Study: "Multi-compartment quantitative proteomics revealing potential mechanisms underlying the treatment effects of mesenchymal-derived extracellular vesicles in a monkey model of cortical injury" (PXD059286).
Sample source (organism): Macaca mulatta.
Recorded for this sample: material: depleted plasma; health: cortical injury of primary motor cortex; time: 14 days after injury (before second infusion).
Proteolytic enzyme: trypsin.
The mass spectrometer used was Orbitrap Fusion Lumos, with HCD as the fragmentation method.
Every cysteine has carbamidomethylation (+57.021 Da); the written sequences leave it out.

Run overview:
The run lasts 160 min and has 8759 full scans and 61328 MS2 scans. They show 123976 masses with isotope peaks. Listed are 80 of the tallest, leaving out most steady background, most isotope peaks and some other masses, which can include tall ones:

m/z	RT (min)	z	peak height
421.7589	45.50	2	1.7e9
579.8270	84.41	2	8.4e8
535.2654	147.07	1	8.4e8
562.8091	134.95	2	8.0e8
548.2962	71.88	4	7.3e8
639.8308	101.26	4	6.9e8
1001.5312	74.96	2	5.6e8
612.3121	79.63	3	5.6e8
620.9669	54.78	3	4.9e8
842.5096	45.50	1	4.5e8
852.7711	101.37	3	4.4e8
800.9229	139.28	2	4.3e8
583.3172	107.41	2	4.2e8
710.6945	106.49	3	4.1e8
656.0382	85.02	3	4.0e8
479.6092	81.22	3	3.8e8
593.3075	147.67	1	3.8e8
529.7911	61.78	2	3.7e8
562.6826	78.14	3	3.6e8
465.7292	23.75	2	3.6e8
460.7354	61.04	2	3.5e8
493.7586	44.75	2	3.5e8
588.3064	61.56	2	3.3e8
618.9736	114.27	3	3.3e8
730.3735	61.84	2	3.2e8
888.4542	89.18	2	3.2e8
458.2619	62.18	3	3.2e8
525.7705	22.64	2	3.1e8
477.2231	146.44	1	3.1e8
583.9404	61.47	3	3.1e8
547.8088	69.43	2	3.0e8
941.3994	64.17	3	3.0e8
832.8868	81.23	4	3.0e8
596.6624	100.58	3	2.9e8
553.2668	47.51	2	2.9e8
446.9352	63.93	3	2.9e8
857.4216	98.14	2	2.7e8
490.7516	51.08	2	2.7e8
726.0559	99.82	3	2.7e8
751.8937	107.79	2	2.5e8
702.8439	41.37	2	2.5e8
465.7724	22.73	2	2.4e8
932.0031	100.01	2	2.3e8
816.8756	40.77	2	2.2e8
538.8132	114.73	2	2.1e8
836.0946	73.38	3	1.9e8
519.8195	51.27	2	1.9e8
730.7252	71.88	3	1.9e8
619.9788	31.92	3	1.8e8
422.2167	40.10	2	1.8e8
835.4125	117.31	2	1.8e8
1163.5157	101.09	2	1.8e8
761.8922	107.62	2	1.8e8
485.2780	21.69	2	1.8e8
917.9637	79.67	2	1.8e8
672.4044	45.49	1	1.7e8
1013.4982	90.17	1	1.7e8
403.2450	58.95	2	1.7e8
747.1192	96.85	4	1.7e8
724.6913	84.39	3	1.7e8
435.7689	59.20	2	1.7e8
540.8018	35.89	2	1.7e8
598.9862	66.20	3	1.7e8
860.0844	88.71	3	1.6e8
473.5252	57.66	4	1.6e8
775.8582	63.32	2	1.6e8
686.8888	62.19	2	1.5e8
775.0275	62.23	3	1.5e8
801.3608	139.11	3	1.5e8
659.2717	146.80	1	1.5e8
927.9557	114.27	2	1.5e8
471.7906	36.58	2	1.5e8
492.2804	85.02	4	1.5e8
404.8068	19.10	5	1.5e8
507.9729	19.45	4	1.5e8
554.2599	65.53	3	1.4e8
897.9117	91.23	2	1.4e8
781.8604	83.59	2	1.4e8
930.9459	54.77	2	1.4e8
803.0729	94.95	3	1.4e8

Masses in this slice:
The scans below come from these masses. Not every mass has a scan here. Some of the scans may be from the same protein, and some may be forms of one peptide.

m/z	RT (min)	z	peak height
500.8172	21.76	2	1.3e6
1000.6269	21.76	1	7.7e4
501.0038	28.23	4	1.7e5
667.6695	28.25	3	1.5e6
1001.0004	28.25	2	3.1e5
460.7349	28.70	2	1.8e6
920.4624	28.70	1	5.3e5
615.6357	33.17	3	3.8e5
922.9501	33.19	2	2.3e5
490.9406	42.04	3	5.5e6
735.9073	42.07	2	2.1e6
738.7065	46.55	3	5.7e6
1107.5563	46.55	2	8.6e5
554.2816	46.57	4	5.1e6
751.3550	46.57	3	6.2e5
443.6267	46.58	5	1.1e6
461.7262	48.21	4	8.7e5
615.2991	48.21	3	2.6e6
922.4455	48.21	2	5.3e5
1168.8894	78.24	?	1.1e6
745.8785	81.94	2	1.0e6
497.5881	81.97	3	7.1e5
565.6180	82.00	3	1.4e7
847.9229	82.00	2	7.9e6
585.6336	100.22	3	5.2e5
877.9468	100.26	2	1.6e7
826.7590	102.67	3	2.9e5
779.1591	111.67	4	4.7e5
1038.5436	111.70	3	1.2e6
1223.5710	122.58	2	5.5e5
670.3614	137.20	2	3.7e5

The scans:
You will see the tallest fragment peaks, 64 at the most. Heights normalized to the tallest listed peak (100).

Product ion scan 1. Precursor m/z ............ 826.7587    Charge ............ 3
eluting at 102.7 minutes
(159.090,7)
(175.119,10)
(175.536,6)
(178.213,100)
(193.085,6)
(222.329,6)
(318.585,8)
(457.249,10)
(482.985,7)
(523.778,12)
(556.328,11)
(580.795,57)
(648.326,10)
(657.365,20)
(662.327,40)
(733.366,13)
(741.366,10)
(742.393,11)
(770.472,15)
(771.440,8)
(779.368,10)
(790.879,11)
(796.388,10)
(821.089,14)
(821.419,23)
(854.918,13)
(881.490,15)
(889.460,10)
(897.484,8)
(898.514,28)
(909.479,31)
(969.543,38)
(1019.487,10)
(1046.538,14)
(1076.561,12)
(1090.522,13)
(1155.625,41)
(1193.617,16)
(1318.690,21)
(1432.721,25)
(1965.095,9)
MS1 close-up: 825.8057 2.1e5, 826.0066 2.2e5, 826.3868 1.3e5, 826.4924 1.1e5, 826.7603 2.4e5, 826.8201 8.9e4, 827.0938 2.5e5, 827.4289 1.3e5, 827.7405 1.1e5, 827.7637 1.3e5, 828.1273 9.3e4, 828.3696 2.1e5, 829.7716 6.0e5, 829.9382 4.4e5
Assignment: DGRPEIQLHNYWAQLTVGAGPR, 0.99
Protein: Sex hormone-binding globulin (SHBG, F6Z7P7)
Identified fragments:
- y(1)+ +R, 175.119
- y(5)+, 457.249
- y(6)+ +V, 556.328
- y(7)+ +T, 657.365
- y(9)+ +QL, 898.514
- y(10)+ +A, 969.543
- y(11)+ +W, 1155.625
- y(12)+ +Y, 1318.690
- y(13)+ +N, 1432.721
- b(7)+, 796.388
- b(8)+ +L, 909.479
- b(9)+ +H, 1046.538
- b(9)++, 523.778
- b(10)++ +N, 580.795
- b(11)++ +Y, 662.327
- b(13)++ +WA, 790.879
- b(14)++ +Q, 854.918
- y(9)-NH3+, 881.490
- b(7)-NH3+, 779.368
- p-NH3+++, 821.089
- W immonium, 159.090
- p-NH3+++ M+1, 821.419

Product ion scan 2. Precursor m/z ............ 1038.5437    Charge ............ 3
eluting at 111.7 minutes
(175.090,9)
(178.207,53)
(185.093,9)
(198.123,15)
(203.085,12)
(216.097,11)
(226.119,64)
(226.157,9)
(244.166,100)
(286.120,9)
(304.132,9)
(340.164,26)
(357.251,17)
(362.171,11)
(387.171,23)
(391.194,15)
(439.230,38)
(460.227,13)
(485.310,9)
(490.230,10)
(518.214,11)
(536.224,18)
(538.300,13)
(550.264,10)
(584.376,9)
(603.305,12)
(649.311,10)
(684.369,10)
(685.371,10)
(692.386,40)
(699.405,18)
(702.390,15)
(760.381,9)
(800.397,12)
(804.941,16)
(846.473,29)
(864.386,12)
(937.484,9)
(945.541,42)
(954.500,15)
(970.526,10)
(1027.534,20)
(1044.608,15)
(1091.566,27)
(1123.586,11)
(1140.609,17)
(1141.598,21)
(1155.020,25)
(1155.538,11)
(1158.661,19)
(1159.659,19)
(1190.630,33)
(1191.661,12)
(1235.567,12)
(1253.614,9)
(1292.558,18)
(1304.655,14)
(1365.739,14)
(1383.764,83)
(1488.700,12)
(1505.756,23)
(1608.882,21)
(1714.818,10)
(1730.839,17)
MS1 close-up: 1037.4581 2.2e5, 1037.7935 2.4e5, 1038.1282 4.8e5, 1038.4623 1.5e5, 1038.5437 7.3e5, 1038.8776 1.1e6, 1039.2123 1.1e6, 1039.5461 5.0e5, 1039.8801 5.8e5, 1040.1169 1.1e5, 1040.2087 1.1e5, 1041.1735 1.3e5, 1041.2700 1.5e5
Assignment: MATTMIQSKVVNNSPQPQNVVFDVQIPK, 0.99
Protein: Inter-alpha-trypsin inhibitor heavy chain 2 (EGK_19441, G7N1J8)
Identified fragments:
- y(2)+ +PK, 244.166
- y(3)+ +I, 357.251
- y(4)+ +Q, 485.310
- y(5)+ +V, 584.376
- y(6)+ +D, 699.405
- y(7)+ +F, 846.473
- y(8)+ +V, 945.541
- y(9)+ +V, 1044.608
- y(10)+ +N, 1158.661
- y(12)+ +PQ, 1383.764
- y(12)++, 692.386
- y(14)+ +PQ, 1608.882
- y(14)++, 804.941
- b(2)+ +MA, 203.085
- b(3)+ +T, 304.132
- b(5)+ +TM, 536.224
- b(6)+ +I, 649.311
- b(8)+ +QS, 864.386
- b(10)+ +KV, 1091.566
- b(11)+ +V, 1190.630
- b(12)+ +N, 1304.655
- b(14)+ +NS, 1505.756
- b(16)+ +PQ, 1730.839
- y(2)-H2O+, 226.157
- y(12)-H2O+, 1365.739
- b(3)-H2O+, 286.120
- b(4)-H2O+, 387.171
- b(5)-H2O+, 518.214
- b(14)-NH3+, 1488.700
- a(2)+, 175.090
- int. SP, 185.093
- int. PQ-CO, 198.123
- int. QS, 216.097
- int. PQ, 226.119
- int. PQN, 340.164
- int. VFD, 362.171
- int. PQNV, 439.230
- int. FDVQ, 490.230
- int. PQNVV, 538.300
- int. PQNVVF, 685.371
- y(10)+ M+1, 1159.659

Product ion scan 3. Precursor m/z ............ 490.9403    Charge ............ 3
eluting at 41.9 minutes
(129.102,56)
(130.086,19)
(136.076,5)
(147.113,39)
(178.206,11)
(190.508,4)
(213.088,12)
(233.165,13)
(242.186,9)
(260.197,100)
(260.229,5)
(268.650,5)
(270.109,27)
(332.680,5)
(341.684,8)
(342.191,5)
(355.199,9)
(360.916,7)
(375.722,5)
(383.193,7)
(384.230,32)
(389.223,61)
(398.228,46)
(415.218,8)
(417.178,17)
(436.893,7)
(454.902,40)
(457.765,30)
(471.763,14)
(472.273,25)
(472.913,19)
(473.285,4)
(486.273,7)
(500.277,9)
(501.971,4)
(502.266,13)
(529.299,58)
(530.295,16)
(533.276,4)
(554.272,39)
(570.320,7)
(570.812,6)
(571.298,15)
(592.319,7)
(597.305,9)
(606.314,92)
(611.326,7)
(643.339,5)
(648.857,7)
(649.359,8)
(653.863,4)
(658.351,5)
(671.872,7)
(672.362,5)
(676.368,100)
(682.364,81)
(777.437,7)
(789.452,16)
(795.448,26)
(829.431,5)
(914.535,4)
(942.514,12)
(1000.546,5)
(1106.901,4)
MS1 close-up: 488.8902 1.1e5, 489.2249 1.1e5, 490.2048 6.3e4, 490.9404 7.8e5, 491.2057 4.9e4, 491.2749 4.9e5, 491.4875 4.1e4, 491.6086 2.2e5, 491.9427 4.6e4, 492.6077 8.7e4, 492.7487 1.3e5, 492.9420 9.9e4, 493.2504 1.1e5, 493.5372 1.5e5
Assignment: AGPRGDKLFGPDLK, 0.99
Protein: Serpin family F member 2 (SERPINF2, F7BTD3)
Identified fragments:
- y(1)+ +K, 147.113
- y(2)+ +L, 260.197
- y(4)+ +PD, 472.273
- y(5)+ +G, 529.299
- y(6)+ +F, 676.368
- y(7)+ +L, 789.452
- y(12)++, 671.872
- b(6)+, 554.272
- b(7)+ +K, 682.364
- b(7)++, 341.684
- b(8)+ +L, 795.448
- b(8)++, 398.228
- b(9)+ +F, 942.514
- b(9)++, 471.763
- b(10)++ +G, 500.277
- b(12)++ +PD, 606.314
- y(1)-H2O+, 129.102
- y(1)-NH3+, 130.086
- y(2)-H2O+, 242.186
- y(6)-H2O+, 658.351
- b(7)-H2O++, 332.680
- b(8)-H2O+, 777.437
- b(8)-H2O++, 389.223
- b(12)-H2O++, 597.305
- int. PD, 213.088
- int. GPD, 270.109
- int. GPDL, 383.193
- int. FGPD, 417.178

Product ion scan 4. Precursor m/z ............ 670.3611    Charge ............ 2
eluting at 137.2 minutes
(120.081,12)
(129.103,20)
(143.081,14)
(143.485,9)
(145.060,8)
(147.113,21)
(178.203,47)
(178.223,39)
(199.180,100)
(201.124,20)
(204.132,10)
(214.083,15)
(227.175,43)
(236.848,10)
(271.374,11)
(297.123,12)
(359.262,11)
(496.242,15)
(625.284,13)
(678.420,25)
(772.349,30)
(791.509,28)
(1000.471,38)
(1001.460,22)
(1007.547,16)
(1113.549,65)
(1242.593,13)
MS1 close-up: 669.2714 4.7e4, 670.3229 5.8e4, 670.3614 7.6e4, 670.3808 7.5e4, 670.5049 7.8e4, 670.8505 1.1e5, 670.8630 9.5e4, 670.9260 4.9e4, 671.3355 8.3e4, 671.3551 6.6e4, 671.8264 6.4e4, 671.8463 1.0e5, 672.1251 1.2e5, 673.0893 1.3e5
Assignment: LILDIFEYEGK, 0.99
Protein: Adhesion G protein-coupled receptor F5 (ADGRF5, F7GTW7)
Identified fragments:
- y(1)+ +K, 147.113
- y(2)+ +G, 204.132
- y(4)+ +YE, 496.242
- y(5)+ +E, 625.284
- y(6)+ +F, 772.349
- y(8)+ +DI, 1000.471
- y(9)+ +L, 1113.549
- b(2)+ +LI, 227.175
- b(8)+, 1007.547
- y(1)-H2O+, 129.103
- a(2)+, 199.180
- F immonium, 120.081

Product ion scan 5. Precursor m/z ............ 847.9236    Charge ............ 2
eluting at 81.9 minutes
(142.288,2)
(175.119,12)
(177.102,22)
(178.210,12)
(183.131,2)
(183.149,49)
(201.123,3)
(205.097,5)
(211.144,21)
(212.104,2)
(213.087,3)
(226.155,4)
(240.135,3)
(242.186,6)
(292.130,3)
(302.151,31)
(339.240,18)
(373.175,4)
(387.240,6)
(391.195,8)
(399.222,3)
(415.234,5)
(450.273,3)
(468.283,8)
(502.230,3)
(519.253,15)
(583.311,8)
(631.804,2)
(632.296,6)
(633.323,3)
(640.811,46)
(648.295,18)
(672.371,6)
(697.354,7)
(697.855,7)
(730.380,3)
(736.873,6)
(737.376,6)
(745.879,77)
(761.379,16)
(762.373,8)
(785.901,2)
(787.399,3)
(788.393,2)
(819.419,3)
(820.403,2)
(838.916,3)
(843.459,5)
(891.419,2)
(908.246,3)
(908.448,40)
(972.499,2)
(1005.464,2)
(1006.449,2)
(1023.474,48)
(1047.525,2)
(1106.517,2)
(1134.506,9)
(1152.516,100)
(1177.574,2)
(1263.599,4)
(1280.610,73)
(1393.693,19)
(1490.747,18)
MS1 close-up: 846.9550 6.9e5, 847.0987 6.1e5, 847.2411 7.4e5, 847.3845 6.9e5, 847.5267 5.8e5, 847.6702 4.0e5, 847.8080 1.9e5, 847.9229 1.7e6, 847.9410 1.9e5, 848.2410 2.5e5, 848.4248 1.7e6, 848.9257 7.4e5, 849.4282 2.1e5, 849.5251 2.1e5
Assignment: GFPIKEDFLEQSER, 0.99
Protein: Serpin family F member 2 (SERPINF2, F7BTD3)
Identified fragments:
- y(1)+ +R, 175.119
- y(3)+ +SE, 391.195
- y(4)+ +Q, 519.253
- y(5)+ +E, 648.295
- y(6)+ +L, 761.379
- y(7)+ +F, 908.448
- y(8)+ +D, 1023.474
- y(9)+ +E, 1152.516
- y(10)+ +K, 1280.610
- y(10)++, 640.811
- y(11)+ +I, 1393.693
- y(11)++, 697.354
- y(12)+ +P, 1490.747
- y(12)++, 745.879
- y(13)++ +F, 819.419
- b(2)+ +GF, 205.097
- b(3)+ +P, 302.151
- b(4)+ +I, 415.234
- b(6)+ +KE, 672.371
- b(7)+ +D, 787.399
- y(4)-NH3+, 502.230
- y(7)-NH3+, 891.419
- y(8)-H2O+, 1005.464
- y(8)-NH3+, 1006.449
- y(9)-H2O+, 1134.506
- y(10)-H2O++, 631.804
- y(10)-NH3++, 632.296
- y(12)-H2O++, 736.873
- a(2)+, 177.102
- a(4)+, 387.240
- p-H2O++, 838.916
- int. PI-CO, 183.149
- int. PI, 211.144
- int. IK, 242.186
- int. PIK, 339.240
- int. KED, 373.175
- int. PIKE, 468.283
- int. PIKED, 583.311
- int. PIKEDF, 730.380
- y(11)++ M+1, 697.855
- y(12)-H2O++ M+1, 737.376

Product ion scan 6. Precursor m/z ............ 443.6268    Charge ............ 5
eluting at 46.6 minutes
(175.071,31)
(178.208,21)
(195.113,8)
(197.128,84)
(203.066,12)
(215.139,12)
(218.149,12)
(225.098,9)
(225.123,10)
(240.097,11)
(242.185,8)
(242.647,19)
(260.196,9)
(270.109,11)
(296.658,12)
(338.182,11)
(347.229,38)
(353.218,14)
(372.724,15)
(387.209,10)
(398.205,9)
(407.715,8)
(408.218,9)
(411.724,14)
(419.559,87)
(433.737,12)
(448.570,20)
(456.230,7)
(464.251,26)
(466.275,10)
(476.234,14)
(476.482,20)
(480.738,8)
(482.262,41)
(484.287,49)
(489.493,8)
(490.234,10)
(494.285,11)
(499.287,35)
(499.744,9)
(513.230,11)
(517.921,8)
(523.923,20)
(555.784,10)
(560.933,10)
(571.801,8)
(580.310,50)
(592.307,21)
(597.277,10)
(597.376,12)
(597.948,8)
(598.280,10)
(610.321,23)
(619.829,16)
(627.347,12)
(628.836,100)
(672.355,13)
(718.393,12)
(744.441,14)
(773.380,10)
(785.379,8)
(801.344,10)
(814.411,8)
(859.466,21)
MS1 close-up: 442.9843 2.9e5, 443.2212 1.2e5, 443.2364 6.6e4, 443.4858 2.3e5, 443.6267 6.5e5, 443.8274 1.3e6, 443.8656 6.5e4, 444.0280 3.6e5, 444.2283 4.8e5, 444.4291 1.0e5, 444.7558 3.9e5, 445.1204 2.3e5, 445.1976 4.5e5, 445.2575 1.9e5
Assignment: ELKEQQDSPGDKDFLHSLK, 0.99
Protein: Serpin family F member 2 (SERPINF2, F7BTD3)
Identified fragments:
- y(2)+ +LK, 260.196
- y(3)+ +S, 347.229
- y(4)+ +H, 484.287
- y(4)++, 242.647
- y(5)+ +L, 597.376
- y(6)+ +F, 744.441
- y(6)++, 372.724
- y(7)+ +D, 859.466
- y(8)++ +K, 494.285
- y(10)++ +GD, 580.310
- y(10)+++, 387.209
- y(11)++ +P, 628.836
- y(11)+++, 419.559
- y(12)++ +S, 672.355
- y(12)+++, 448.570
- y(2)-H2O+, 242.185
- y(4)-H2O+, 466.275
- y(10)-NH3++, 571.801
- y(11)-H2O++, 619.829
- y(14)-NH3++, 785.379
- b(2)-H2O+, 225.123
- b(3)-H2O+, 353.218
- b(4)-H2O+, 482.262
- b(5)-H2O+, 610.321
- a(2)+, 215.139
- int. DS-CO, 175.071
- int. DS, 203.066
- int. HS, 225.098
- int. PGD, 270.109
- int. LHS, 338.182
- int. PGDK, 398.205
- int. LKEQ, 499.287
- int. PGDKD, 513.230

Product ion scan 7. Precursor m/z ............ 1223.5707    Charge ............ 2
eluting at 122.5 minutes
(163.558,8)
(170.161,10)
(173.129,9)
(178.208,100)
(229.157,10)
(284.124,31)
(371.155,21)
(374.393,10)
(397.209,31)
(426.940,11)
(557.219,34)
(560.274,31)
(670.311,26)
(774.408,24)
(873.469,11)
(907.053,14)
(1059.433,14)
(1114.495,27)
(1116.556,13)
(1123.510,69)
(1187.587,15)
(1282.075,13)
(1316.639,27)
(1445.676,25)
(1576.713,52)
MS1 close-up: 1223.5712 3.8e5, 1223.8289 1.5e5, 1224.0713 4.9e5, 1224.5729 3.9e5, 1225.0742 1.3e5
Assignment: SLPGESGEIMEEADQVTLYSYK, 0.90
Protein: Inter-alpha-trypsin inhibitor heavy chain 2 (EGK_19441, G7N1J8)
Identified fragments:
- y(3)+ +SYK, 397.209
- y(4)+ +Y, 560.274
- y(6)+ +TL, 774.408
- y(7)+ +V, 873.469
- y(9)+ +DQ, 1116.556
- y(10)+ +A, 1187.587
- y(11)+ +E, 1316.639
- y(12)+ +E, 1445.676
- y(13)+ +M, 1576.713
- y(20)++, 1123.510
- y(20)-H2O++, 1114.495
- a(2)+, 173.129
- int. PGE, 284.124
- int. PGES, 371.155
- int. PGESGE, 557.219

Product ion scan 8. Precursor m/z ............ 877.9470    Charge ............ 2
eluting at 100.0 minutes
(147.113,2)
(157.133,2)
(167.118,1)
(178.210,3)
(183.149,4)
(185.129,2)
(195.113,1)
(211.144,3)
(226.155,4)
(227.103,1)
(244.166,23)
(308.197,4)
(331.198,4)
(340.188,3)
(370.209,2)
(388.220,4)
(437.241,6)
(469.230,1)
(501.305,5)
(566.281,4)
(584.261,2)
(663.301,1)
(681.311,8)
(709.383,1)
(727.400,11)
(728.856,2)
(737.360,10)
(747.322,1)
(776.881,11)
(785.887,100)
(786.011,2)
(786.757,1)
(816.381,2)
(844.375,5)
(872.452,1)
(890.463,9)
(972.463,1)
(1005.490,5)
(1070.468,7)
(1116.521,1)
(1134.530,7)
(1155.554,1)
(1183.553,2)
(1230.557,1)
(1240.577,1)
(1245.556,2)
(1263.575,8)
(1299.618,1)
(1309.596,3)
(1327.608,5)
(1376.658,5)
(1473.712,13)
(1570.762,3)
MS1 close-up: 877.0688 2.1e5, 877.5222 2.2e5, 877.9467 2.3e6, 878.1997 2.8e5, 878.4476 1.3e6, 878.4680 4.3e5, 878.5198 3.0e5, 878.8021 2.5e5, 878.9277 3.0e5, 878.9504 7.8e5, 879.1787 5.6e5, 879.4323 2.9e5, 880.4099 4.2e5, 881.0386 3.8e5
Assignment: LAPPLEEDYPELGSPK, 0.99
Protein: Serpin family F member 2 (SERPINF2, F7BTD3)
Identified fragments:
- y(1)+ +K, 147.113
- y(2)+ +P, 244.166
- y(3)+ +S, 331.198
- y(4)+ +G, 388.220
- y(5)+ +L, 501.305
- y(7)+ +PE, 727.400
- y(8)+ +Y, 890.463
- y(9)+ +D, 1005.490
- y(10)+ +E, 1134.530
- y(11)+ +E, 1263.575
- y(12)+ +L, 1376.658
- y(13)+ +P, 1473.712
- y(13)++, 737.360
- y(14)+ +P, 1570.762
- y(14)++, 785.887
- b(2)+ +LA, 185.129
- y(2)-H2O+, 226.155
- y(4)-H2O+, 370.209
- y(7)-H2O+, 709.383
- y(8)-H2O+, 872.452
- y(10)-H2O+, 1116.521
- y(11)-H2O+, 1245.556
- y(14)-H2O++, 776.881
- b(2)-H2O+, 167.118
- a(2)+, 157.133
- int. PL-CO, 183.149
- int. PP, 195.113
- int. PL, 211.144
- int. PE, 227.103
- int. PPL, 308.197
- int. PLE, 340.188
- int. PPLE, 437.241
- int. PLEE, 469.230
- int. PPLEE, 566.281
- int. PLEED, 584.261
- int. PPLEED, 681.311
- int. PLEEDY, 747.322

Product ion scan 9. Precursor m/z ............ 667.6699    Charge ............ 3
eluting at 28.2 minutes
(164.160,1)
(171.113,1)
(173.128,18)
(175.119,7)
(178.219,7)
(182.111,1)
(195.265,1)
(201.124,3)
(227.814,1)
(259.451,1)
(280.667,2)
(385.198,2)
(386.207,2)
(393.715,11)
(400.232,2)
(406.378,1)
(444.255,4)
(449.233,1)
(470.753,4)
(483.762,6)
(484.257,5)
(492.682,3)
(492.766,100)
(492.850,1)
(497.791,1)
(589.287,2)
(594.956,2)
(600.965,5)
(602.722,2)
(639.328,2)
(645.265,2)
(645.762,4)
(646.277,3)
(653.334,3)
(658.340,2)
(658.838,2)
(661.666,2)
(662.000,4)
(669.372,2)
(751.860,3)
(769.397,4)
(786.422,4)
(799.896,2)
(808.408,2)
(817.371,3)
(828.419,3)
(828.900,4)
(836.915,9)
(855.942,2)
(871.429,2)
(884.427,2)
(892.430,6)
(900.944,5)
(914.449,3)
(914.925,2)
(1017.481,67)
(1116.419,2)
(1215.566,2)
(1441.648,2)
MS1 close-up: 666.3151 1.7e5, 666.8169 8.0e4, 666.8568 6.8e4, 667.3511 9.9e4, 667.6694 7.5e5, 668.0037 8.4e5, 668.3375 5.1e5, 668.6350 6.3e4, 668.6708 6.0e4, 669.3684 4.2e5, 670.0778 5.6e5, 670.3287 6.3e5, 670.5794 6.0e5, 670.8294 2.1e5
Assignment: SLQGICSRDPTPEQTRR, 0.99
Protein: Serpin family F member 2 (SERPINF2, F7BTD3)
Identified fragments:
- y(1)+ +R, 175.119
- y(4)++ +QTR, 280.667
- y(6)+ +PE, 786.422
- y(6)++, 393.715
- y(8)++ +PT, 492.766
- y(12)++, 751.860
- y(13)++ +I, 808.408
- y(14)++ +G, 836.915
- y(15)++ +Q, 900.944
- y(15)+++, 600.965
- b(2)+ +SL, 201.124
- b(4)+ +QG, 386.207
- b(9)+, 1017.481
- y(6)-NH3+, 769.397
- y(6)-NH3++, 385.198
- y(8)-H2O++, 483.762
- y(8)-NH3++, 484.257
- y(13)-NH3++, 799.896
- y(15)-NH3++, 892.430
- a(2)+, 173.128
- p-H2O+++, 661.666
- p-NH3+++, 662.000
- int. GI, 171.113

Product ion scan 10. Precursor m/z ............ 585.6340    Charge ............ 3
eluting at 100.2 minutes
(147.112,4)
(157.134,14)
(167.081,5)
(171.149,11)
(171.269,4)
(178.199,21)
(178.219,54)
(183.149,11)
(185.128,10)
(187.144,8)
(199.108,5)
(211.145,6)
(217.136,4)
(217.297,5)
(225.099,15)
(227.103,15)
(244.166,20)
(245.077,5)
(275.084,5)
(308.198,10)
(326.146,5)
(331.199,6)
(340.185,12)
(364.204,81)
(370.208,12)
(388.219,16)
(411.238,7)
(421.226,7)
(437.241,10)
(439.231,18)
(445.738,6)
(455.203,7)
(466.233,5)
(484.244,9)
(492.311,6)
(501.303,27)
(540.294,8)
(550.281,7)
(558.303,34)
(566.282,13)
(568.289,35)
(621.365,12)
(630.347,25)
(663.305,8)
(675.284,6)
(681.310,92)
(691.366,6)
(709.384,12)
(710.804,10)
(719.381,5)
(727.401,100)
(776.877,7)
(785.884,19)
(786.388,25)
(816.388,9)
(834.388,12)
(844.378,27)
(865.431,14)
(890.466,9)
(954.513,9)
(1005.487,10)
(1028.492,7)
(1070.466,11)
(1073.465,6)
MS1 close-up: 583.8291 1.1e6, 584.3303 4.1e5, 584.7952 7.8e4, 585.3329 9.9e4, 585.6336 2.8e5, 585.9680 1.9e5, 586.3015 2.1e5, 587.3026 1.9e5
Same neutral mass as scan 8, at another charge and at about the same time. The peaks in common include that scan's y(2)+, y(3)+, y(4)+, y(5)+, y(7)+, y(8)+, y(9)+ and y(14)++.
Assignment: LAPPLEEDYPELGSPK, 0.99
Protein: Serpin family F member 2 (SERPINF2, F7BTD3)
Identified fragments:
- y(1)+ +K, 147.112
- y(2)+ +P, 244.166
- y(3)+ +S, 331.199
- y(4)+ +G, 388.219
- y(5)+ +L, 501.303
- y(6)+ +E, 630.347
- y(7)+ +P, 727.401
- y(7)++, 364.204
- y(8)+ +Y, 890.466
- y(8)++, 445.738
- y(9)+ +D, 1005.487
- y(14)++, 785.884
- b(2)+ +LA, 185.128
- b(5)+ +PPL, 492.311
- b(6)+ +E, 621.365
- b(8)+ +ED, 865.431
- b(9)+ +Y, 1028.492
- y(4)-H2O+, 370.208
- y(7)-H2O+, 709.384
- y(14)-H2O++, 776.877
- a(2)+, 157.134
- int. PL-CO, 183.149
- int. PE-CO, 199.108
- int. PL, 211.145
- int. PE, 227.103
- int. ED, 245.077
- int. PPL, 308.198
- int. PLE, 340.185
- int. PPLE, 437.241
- int. PELGS, 484.244
- int. PPLEE, 566.282
- int. PPLEED, 681.310
- y(14)++ M+1, 786.388

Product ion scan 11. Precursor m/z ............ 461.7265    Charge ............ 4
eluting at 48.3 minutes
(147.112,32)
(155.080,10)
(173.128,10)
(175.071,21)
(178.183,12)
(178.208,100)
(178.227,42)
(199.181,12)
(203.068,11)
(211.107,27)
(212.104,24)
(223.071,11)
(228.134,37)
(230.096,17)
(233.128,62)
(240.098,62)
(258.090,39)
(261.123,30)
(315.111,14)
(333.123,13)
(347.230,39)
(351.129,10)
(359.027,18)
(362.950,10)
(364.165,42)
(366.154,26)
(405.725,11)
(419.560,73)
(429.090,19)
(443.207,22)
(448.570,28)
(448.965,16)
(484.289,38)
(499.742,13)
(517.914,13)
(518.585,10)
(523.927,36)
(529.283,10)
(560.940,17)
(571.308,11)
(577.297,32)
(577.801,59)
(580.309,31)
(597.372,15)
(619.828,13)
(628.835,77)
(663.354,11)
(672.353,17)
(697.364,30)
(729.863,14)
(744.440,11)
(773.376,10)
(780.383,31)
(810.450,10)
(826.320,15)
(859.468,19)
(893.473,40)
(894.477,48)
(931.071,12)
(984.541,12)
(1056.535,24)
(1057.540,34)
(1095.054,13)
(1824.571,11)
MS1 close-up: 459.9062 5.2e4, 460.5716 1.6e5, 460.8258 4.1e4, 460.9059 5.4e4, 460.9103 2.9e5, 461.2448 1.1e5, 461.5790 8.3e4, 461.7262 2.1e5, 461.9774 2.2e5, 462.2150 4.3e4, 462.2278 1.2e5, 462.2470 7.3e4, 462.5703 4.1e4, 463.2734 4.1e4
Relative to scan 6, the neutral mass is about 370.22 Da lighter. Shared peaks include scan 6's y(5)+, y(6)+, y(7)+, y(10)++, y(11)++, y(11)+++, y(12)++ and y(12)+++.
Assignment: EQQDSPGDKDFLHSLK, 0.99
Protein: Serpin family F member 2 (SERPINF2, F7BTD3)
Identified fragments:
- y(1)+ +K, 147.112
- y(3)+ +SL, 347.230
- y(4)+ +H, 484.289
- y(5)+ +L, 597.372
- y(6)+ +F, 744.440
- y(7)+ +D, 859.468
- y(10)++ +GDK, 580.309
- y(11)++ +P, 628.835
- y(11)+++, 419.560
- y(12)++ +S, 672.353
- y(12)+++, 448.570
- y(13)++ +D, 729.863
- y(10)-H2O++, 571.308
- y(11)-H2O++, 619.828
- b(2)-H2O+, 240.098

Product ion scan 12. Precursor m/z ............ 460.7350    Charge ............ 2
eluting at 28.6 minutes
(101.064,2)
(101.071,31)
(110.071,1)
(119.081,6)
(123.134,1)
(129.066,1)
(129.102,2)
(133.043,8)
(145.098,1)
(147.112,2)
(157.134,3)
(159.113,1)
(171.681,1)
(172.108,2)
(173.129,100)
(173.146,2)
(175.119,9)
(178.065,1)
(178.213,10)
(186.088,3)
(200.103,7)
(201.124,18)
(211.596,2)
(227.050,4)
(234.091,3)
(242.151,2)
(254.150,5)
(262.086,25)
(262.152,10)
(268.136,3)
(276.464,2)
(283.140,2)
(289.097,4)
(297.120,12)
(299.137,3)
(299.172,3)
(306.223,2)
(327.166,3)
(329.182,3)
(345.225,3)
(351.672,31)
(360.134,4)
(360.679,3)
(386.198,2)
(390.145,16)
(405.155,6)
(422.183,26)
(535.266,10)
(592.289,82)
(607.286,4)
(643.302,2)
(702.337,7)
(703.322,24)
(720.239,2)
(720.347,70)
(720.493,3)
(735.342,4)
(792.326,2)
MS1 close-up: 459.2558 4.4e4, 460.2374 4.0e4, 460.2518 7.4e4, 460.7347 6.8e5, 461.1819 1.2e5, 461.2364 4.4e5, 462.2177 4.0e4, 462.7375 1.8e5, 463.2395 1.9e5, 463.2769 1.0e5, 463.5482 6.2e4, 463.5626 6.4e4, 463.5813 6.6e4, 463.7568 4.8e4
Compared with scan 9, this peptide measures about 1080.53 Da lighter. Shared peaks include scan 9's b(2)+ and y(1)+. Shifted by that mass, divided by the ion's charge: that scan's y(13)++ to 268.136 (y(4)++ here), y(15)++ to 360.679 (y(6)++ here).
Assignment: SLQGICSR, 0.99
Protein: Serpin family F member 2 (SERPINF2, F7BTD3)
Identified fragments:
- y(1)+ +R, 175.119
- y(2)+ +S, 262.152
- y(3)+ +C, 422.183
- y(4)+ +I, 535.266
- y(4)++, 268.136
- y(5)+ +G, 592.289
- y(6)+ +Q, 720.347
- y(6)++, 360.679
- b(2)+ +SL, 201.124
- b(3)+ +Q, 329.182
- y(3)-NH3+, 405.155
- y(6)-H2O+, 702.337
- y(6)-NH3+, 703.322
- y(6)-H2O++, 351.672
- a(2)+, 173.129
- int. QG, 186.088
- int. LQ, 242.151
- int. LQG, 299.172
- Q immonium, 101.071
- C(cam) immonium, 133.043

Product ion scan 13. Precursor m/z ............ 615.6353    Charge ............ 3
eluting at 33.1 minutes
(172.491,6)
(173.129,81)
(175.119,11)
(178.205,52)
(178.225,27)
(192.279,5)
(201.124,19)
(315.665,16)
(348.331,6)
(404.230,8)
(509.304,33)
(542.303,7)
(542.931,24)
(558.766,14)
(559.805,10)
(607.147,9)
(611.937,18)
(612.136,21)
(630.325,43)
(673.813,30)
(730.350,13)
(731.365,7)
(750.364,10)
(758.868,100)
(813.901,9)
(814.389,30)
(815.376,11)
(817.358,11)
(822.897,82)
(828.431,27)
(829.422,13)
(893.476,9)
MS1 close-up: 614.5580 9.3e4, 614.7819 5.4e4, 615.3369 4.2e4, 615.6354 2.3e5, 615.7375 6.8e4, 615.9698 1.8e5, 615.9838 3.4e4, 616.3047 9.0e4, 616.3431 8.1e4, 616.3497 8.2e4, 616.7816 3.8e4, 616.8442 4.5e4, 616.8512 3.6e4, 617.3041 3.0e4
Against scan 9, this peptide measures about 156.10 Da lighter. Shared peaks include that scan's b(2)+ and y(1)+. Shifted by that mass, divided by the ion's charge: that scan's y(6)+ to 630.325 (y(5)+ here), y(6)++ to 315.665 (y(5)++ here), y(12)++ to 673.813 (y(11)++ here), y(13)++ to 730.350 (y(12)++ here), y(14)++ to 758.868 (y(13)++ here).
Assignment: SLQGICSRDPTPEQTR, 0.99
Protein: Serpin family F member 2 (SERPINF2, F7BTD3)
Identified fragments:
- y(1)+ +R, 175.119
- y(3)+ +QT, 404.230
- y(5)+ +PE, 630.325
- y(5)++, 315.665
- y(6)+ +T, 731.365
- y(7)+ +P, 828.431
- y(11)++, 673.813
- y(12)++ +I, 730.350
- y(13)++ +G, 758.868
- y(14)++ +Q, 822.897
- b(2)+ +SL, 201.124
- y(13)-NH3++, 750.364
- y(14)-H2O++, 813.901
- y(14)-NH3++, 814.389
- a(2)+, 173.129

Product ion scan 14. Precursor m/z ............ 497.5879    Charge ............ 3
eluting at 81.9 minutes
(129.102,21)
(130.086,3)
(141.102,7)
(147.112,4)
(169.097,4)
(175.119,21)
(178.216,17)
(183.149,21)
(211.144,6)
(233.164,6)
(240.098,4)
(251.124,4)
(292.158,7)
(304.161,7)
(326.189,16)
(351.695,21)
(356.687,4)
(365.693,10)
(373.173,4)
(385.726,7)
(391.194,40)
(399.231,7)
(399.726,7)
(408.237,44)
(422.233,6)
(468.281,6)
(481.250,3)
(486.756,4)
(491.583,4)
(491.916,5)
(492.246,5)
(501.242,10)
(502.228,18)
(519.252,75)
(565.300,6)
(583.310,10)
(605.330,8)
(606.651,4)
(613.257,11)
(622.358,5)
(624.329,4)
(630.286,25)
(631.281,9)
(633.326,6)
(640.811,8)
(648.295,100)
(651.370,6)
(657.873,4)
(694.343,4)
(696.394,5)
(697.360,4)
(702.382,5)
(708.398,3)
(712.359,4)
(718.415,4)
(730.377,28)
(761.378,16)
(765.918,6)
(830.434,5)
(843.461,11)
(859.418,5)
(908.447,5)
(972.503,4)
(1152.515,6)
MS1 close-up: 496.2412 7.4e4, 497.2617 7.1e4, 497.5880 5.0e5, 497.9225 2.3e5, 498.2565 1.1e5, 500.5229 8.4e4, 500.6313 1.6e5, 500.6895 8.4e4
Compared with scan 5, this peptide measures about 204.09 Da lighter. The two peak together, so the shorter may have broken off the longer in the ion source. The peaks in common include that scan's y(1)+, y(3)+, y(4)+, y(5)+, y(6)+, y(7)+, y(9)+ and y(10)++. Shifted by that mass: that scan's b(4)+ to 211.144 (b(2)+ here), b(6)+ to 468.281 (b(4)+ here), b(7)+ to 583.310 (b(5)+ here).
Assignment: PIKEDFLEQSER, 0.99
Protein: Serpin family F member 2 (SERPINF2, F7BTD3)
Identified fragments:
- y(1)+ +R, 175.119
- y(2)+ +E, 304.161
- y(3)+ +S, 391.194
- y(4)+ +Q, 519.252
- y(5)+ +E, 648.295
- y(6)+ +L, 761.378
- y(7)+ +F, 908.447
- y(9)+ +ED, 1152.515
- y(10)++ +K, 640.811
- b(2)+ +PI, 211.144
- b(4)+ +KE, 468.281
- b(5)+ +D, 583.310
- b(5)++, 292.158
- b(6)+ +F, 730.377
- b(6)++, 365.693
- b(7)+ +L, 843.461
- b(7)++, 422.233
- b(8)+ +E, 972.503
- b(8)++, 486.756
- y(4)-H2O+, 501.242
- y(4)-NH3+, 502.228
- y(4)-H2O++, 251.124
- y(5)-H2O+, 630.286
- b(5)-H2O+, 565.300
- b(6)-H2O+, 712.359
- b(6)-H2O++, 356.687
- a(2)+, 183.149
- a(6)+, 702.382
- p-H2O+++, 491.583
- p-NH3+++, 491.916
- int. KED, 373.173
- p-NH3+++ M+1, 492.246

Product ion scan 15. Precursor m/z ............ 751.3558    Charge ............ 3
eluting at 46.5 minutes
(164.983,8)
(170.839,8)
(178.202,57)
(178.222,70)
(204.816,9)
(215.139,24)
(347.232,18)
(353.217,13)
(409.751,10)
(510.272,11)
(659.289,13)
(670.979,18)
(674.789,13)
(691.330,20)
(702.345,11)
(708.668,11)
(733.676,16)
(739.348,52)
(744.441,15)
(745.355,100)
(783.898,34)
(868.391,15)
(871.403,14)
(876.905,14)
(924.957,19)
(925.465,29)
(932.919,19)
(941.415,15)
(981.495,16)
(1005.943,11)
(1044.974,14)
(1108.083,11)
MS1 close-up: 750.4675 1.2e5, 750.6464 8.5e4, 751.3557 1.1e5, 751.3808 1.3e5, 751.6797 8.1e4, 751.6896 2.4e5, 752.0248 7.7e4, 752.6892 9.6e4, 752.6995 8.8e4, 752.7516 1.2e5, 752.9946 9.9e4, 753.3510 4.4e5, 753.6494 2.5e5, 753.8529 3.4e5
Assignment: ELKEQQDSPGDKDFLHSLK and a calcium ion in place of two protons (+37.947 Da), position not fixed by the fragments, 0.40
Protein: Serpin family F member 2 (SERPINF2, F7BTD3), if the peptide is right
Identified fragments:
- y(3)+ +SLK, 347.232
- y(6)+ +FLH, 744.441
- y(12)++, 691.330
- y(15)++ +QQD, 876.905
- y(16)++ +E, 941.415
- b(7)+, 871.403
- y(15)-NH3++, 868.391
- y(16)-NH3++, 932.919
- b(3)-H2O+, 353.217
- b(6)-NH3+, 739.348
- b(18)-NH3++, 1044.974
- a(2)+, 215.139
- p-H2O+++, 745.355

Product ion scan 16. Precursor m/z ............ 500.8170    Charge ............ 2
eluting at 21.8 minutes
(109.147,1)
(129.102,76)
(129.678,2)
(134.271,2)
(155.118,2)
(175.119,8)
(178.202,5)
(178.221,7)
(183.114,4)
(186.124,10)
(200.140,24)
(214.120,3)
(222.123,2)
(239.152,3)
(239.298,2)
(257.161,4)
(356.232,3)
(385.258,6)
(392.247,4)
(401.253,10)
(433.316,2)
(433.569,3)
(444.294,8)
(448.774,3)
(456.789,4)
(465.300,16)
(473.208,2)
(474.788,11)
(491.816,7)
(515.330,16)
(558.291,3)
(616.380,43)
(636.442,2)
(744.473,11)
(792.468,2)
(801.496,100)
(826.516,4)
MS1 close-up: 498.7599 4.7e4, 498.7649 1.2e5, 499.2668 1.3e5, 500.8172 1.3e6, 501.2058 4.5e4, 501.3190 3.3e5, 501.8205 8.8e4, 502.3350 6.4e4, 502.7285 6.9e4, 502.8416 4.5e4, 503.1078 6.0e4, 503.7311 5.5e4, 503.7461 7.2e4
Assignment: AKGKTAGLVR, 0.99
Protein: Inter-alpha-trypsin inhibitor heavy chain 2 (EGK_19441, G7N1J8)
Identified fragments:
- y(1)+ +R, 175.119
- y(4)+ +GLV, 444.294
- y(5)+ +A, 515.330
- y(6)+ +T, 616.380
- y(7)+ +K, 744.473
- y(8)+ +G, 801.496
- y(8)++, 401.253
- y(9)++ +K, 465.300
- b(2)+ +AK, 200.140
- b(3)+ +G, 257.161
- b(4)+ +K, 385.258
- b(9)+, 826.516
- y(8)-H2O++, 392.247
- y(9)-NH3++, 456.789
- b(2)-NH3+, 183.114
- b(3)-H2O+, 239.152
- p-H2O++, 491.816
- int. KG, 186.124

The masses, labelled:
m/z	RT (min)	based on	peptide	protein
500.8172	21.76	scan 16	AKGKTAGLVR	Inter-alpha-trypsin inhibitor heavy chain 2 (G7N1J8)
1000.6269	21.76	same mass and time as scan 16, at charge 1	AKGKTAGLVR	Inter-alpha-trypsin inhibitor heavy chain 2 (G7N1J8)
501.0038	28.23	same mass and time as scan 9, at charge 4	SLQGICSRDPTPEQTRR	SERPINF2
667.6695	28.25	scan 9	SLQGICSRDPTPEQTRR	SERPINF2
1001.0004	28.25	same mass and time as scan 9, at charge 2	SLQGICSRDPTPEQTRR	SERPINF2
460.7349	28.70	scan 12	SLQGICSR	SERPINF2
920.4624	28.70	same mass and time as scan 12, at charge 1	SLQGICSR	SERPINF2
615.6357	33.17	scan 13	SLQGICSRDPTPEQTR	SERPINF2
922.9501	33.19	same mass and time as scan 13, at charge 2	SLQGICSRDPTPEQTR	SERPINF2
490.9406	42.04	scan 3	AGPRGDKLFGPDLK	SERPINF2
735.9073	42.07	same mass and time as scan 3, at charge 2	AGPRGDKLFGPDLK	SERPINF2
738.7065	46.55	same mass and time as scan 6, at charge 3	ELKEQQDSPGDKDFLHSLK	SERPINF2
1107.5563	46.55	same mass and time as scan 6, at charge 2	ELKEQQDSPGDKDFLHSLK	SERPINF2
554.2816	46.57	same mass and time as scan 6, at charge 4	ELKEQQDSPGDKDFLHSLK	SERPINF2
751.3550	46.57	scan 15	ELKEQQDSPGDKDFLHSLK with a calcium ion in place of two protons (+37.947 Da) (unlocalised) (only a guess)	SERPINF2, if the peptide is right
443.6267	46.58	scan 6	ELKEQQDSPGDKDFLHSLK	SERPINF2
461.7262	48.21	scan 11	EQQDSPGDKDFLHSLK	SERPINF2
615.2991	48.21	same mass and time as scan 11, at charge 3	EQQDSPGDKDFLHSLK	SERPINF2
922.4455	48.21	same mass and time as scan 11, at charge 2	EQQDSPGDKDFLHSLK	SERPINF2
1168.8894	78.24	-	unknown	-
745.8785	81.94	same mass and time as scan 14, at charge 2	PIKEDFLEQSER	SERPINF2
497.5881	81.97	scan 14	PIKEDFLEQSER	SERPINF2
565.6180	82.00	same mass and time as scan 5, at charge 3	GFPIKEDFLEQSER	SERPINF2
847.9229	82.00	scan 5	GFPIKEDFLEQSER	SERPINF2
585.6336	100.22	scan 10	LAPPLEEDYPELGSPK	SERPINF2
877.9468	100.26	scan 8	LAPPLEEDYPELGSPK	SERPINF2
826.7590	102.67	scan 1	DGRPEIQLHNYWAQLTVGAGPR	SHBG
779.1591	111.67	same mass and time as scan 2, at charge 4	MATTMIQSKVVNNSPQPQNVVFDVQIPK	Inter-alpha-trypsin inhibitor heavy chain 2 (G7N1J8)
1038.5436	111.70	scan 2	MATTMIQSKVVNNSPQPQNVVFDVQIPK	Inter-alpha-trypsin inhibitor heavy chain 2 (G7N1J8)
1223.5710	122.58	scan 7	SLPGESGEIMEEADQVTLYSYK	Inter-alpha-trypsin inhibitor heavy chain 2 (G7N1J8)
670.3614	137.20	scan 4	LILDIFEYEGK	ADGRF5

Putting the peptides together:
- Scans 2, 7 and 16: 3 peptides of Inter-alpha-trypsin inhibitor heavy chain 2 (EGK_19441, G7N1J8). These scans cover residues 55-76, 85-112 and 147-156 of its 947 residues.
- Scans 3, 5, 6, 8, 9, 10, 11, 12, 13 and 14: 9 peptides of Serpin family F member 2 (SERPINF2, F7BTD3). These scans cover residues 168-184, 274-287 and 546-594 of its 594 residues. Scan 15 may belong here too.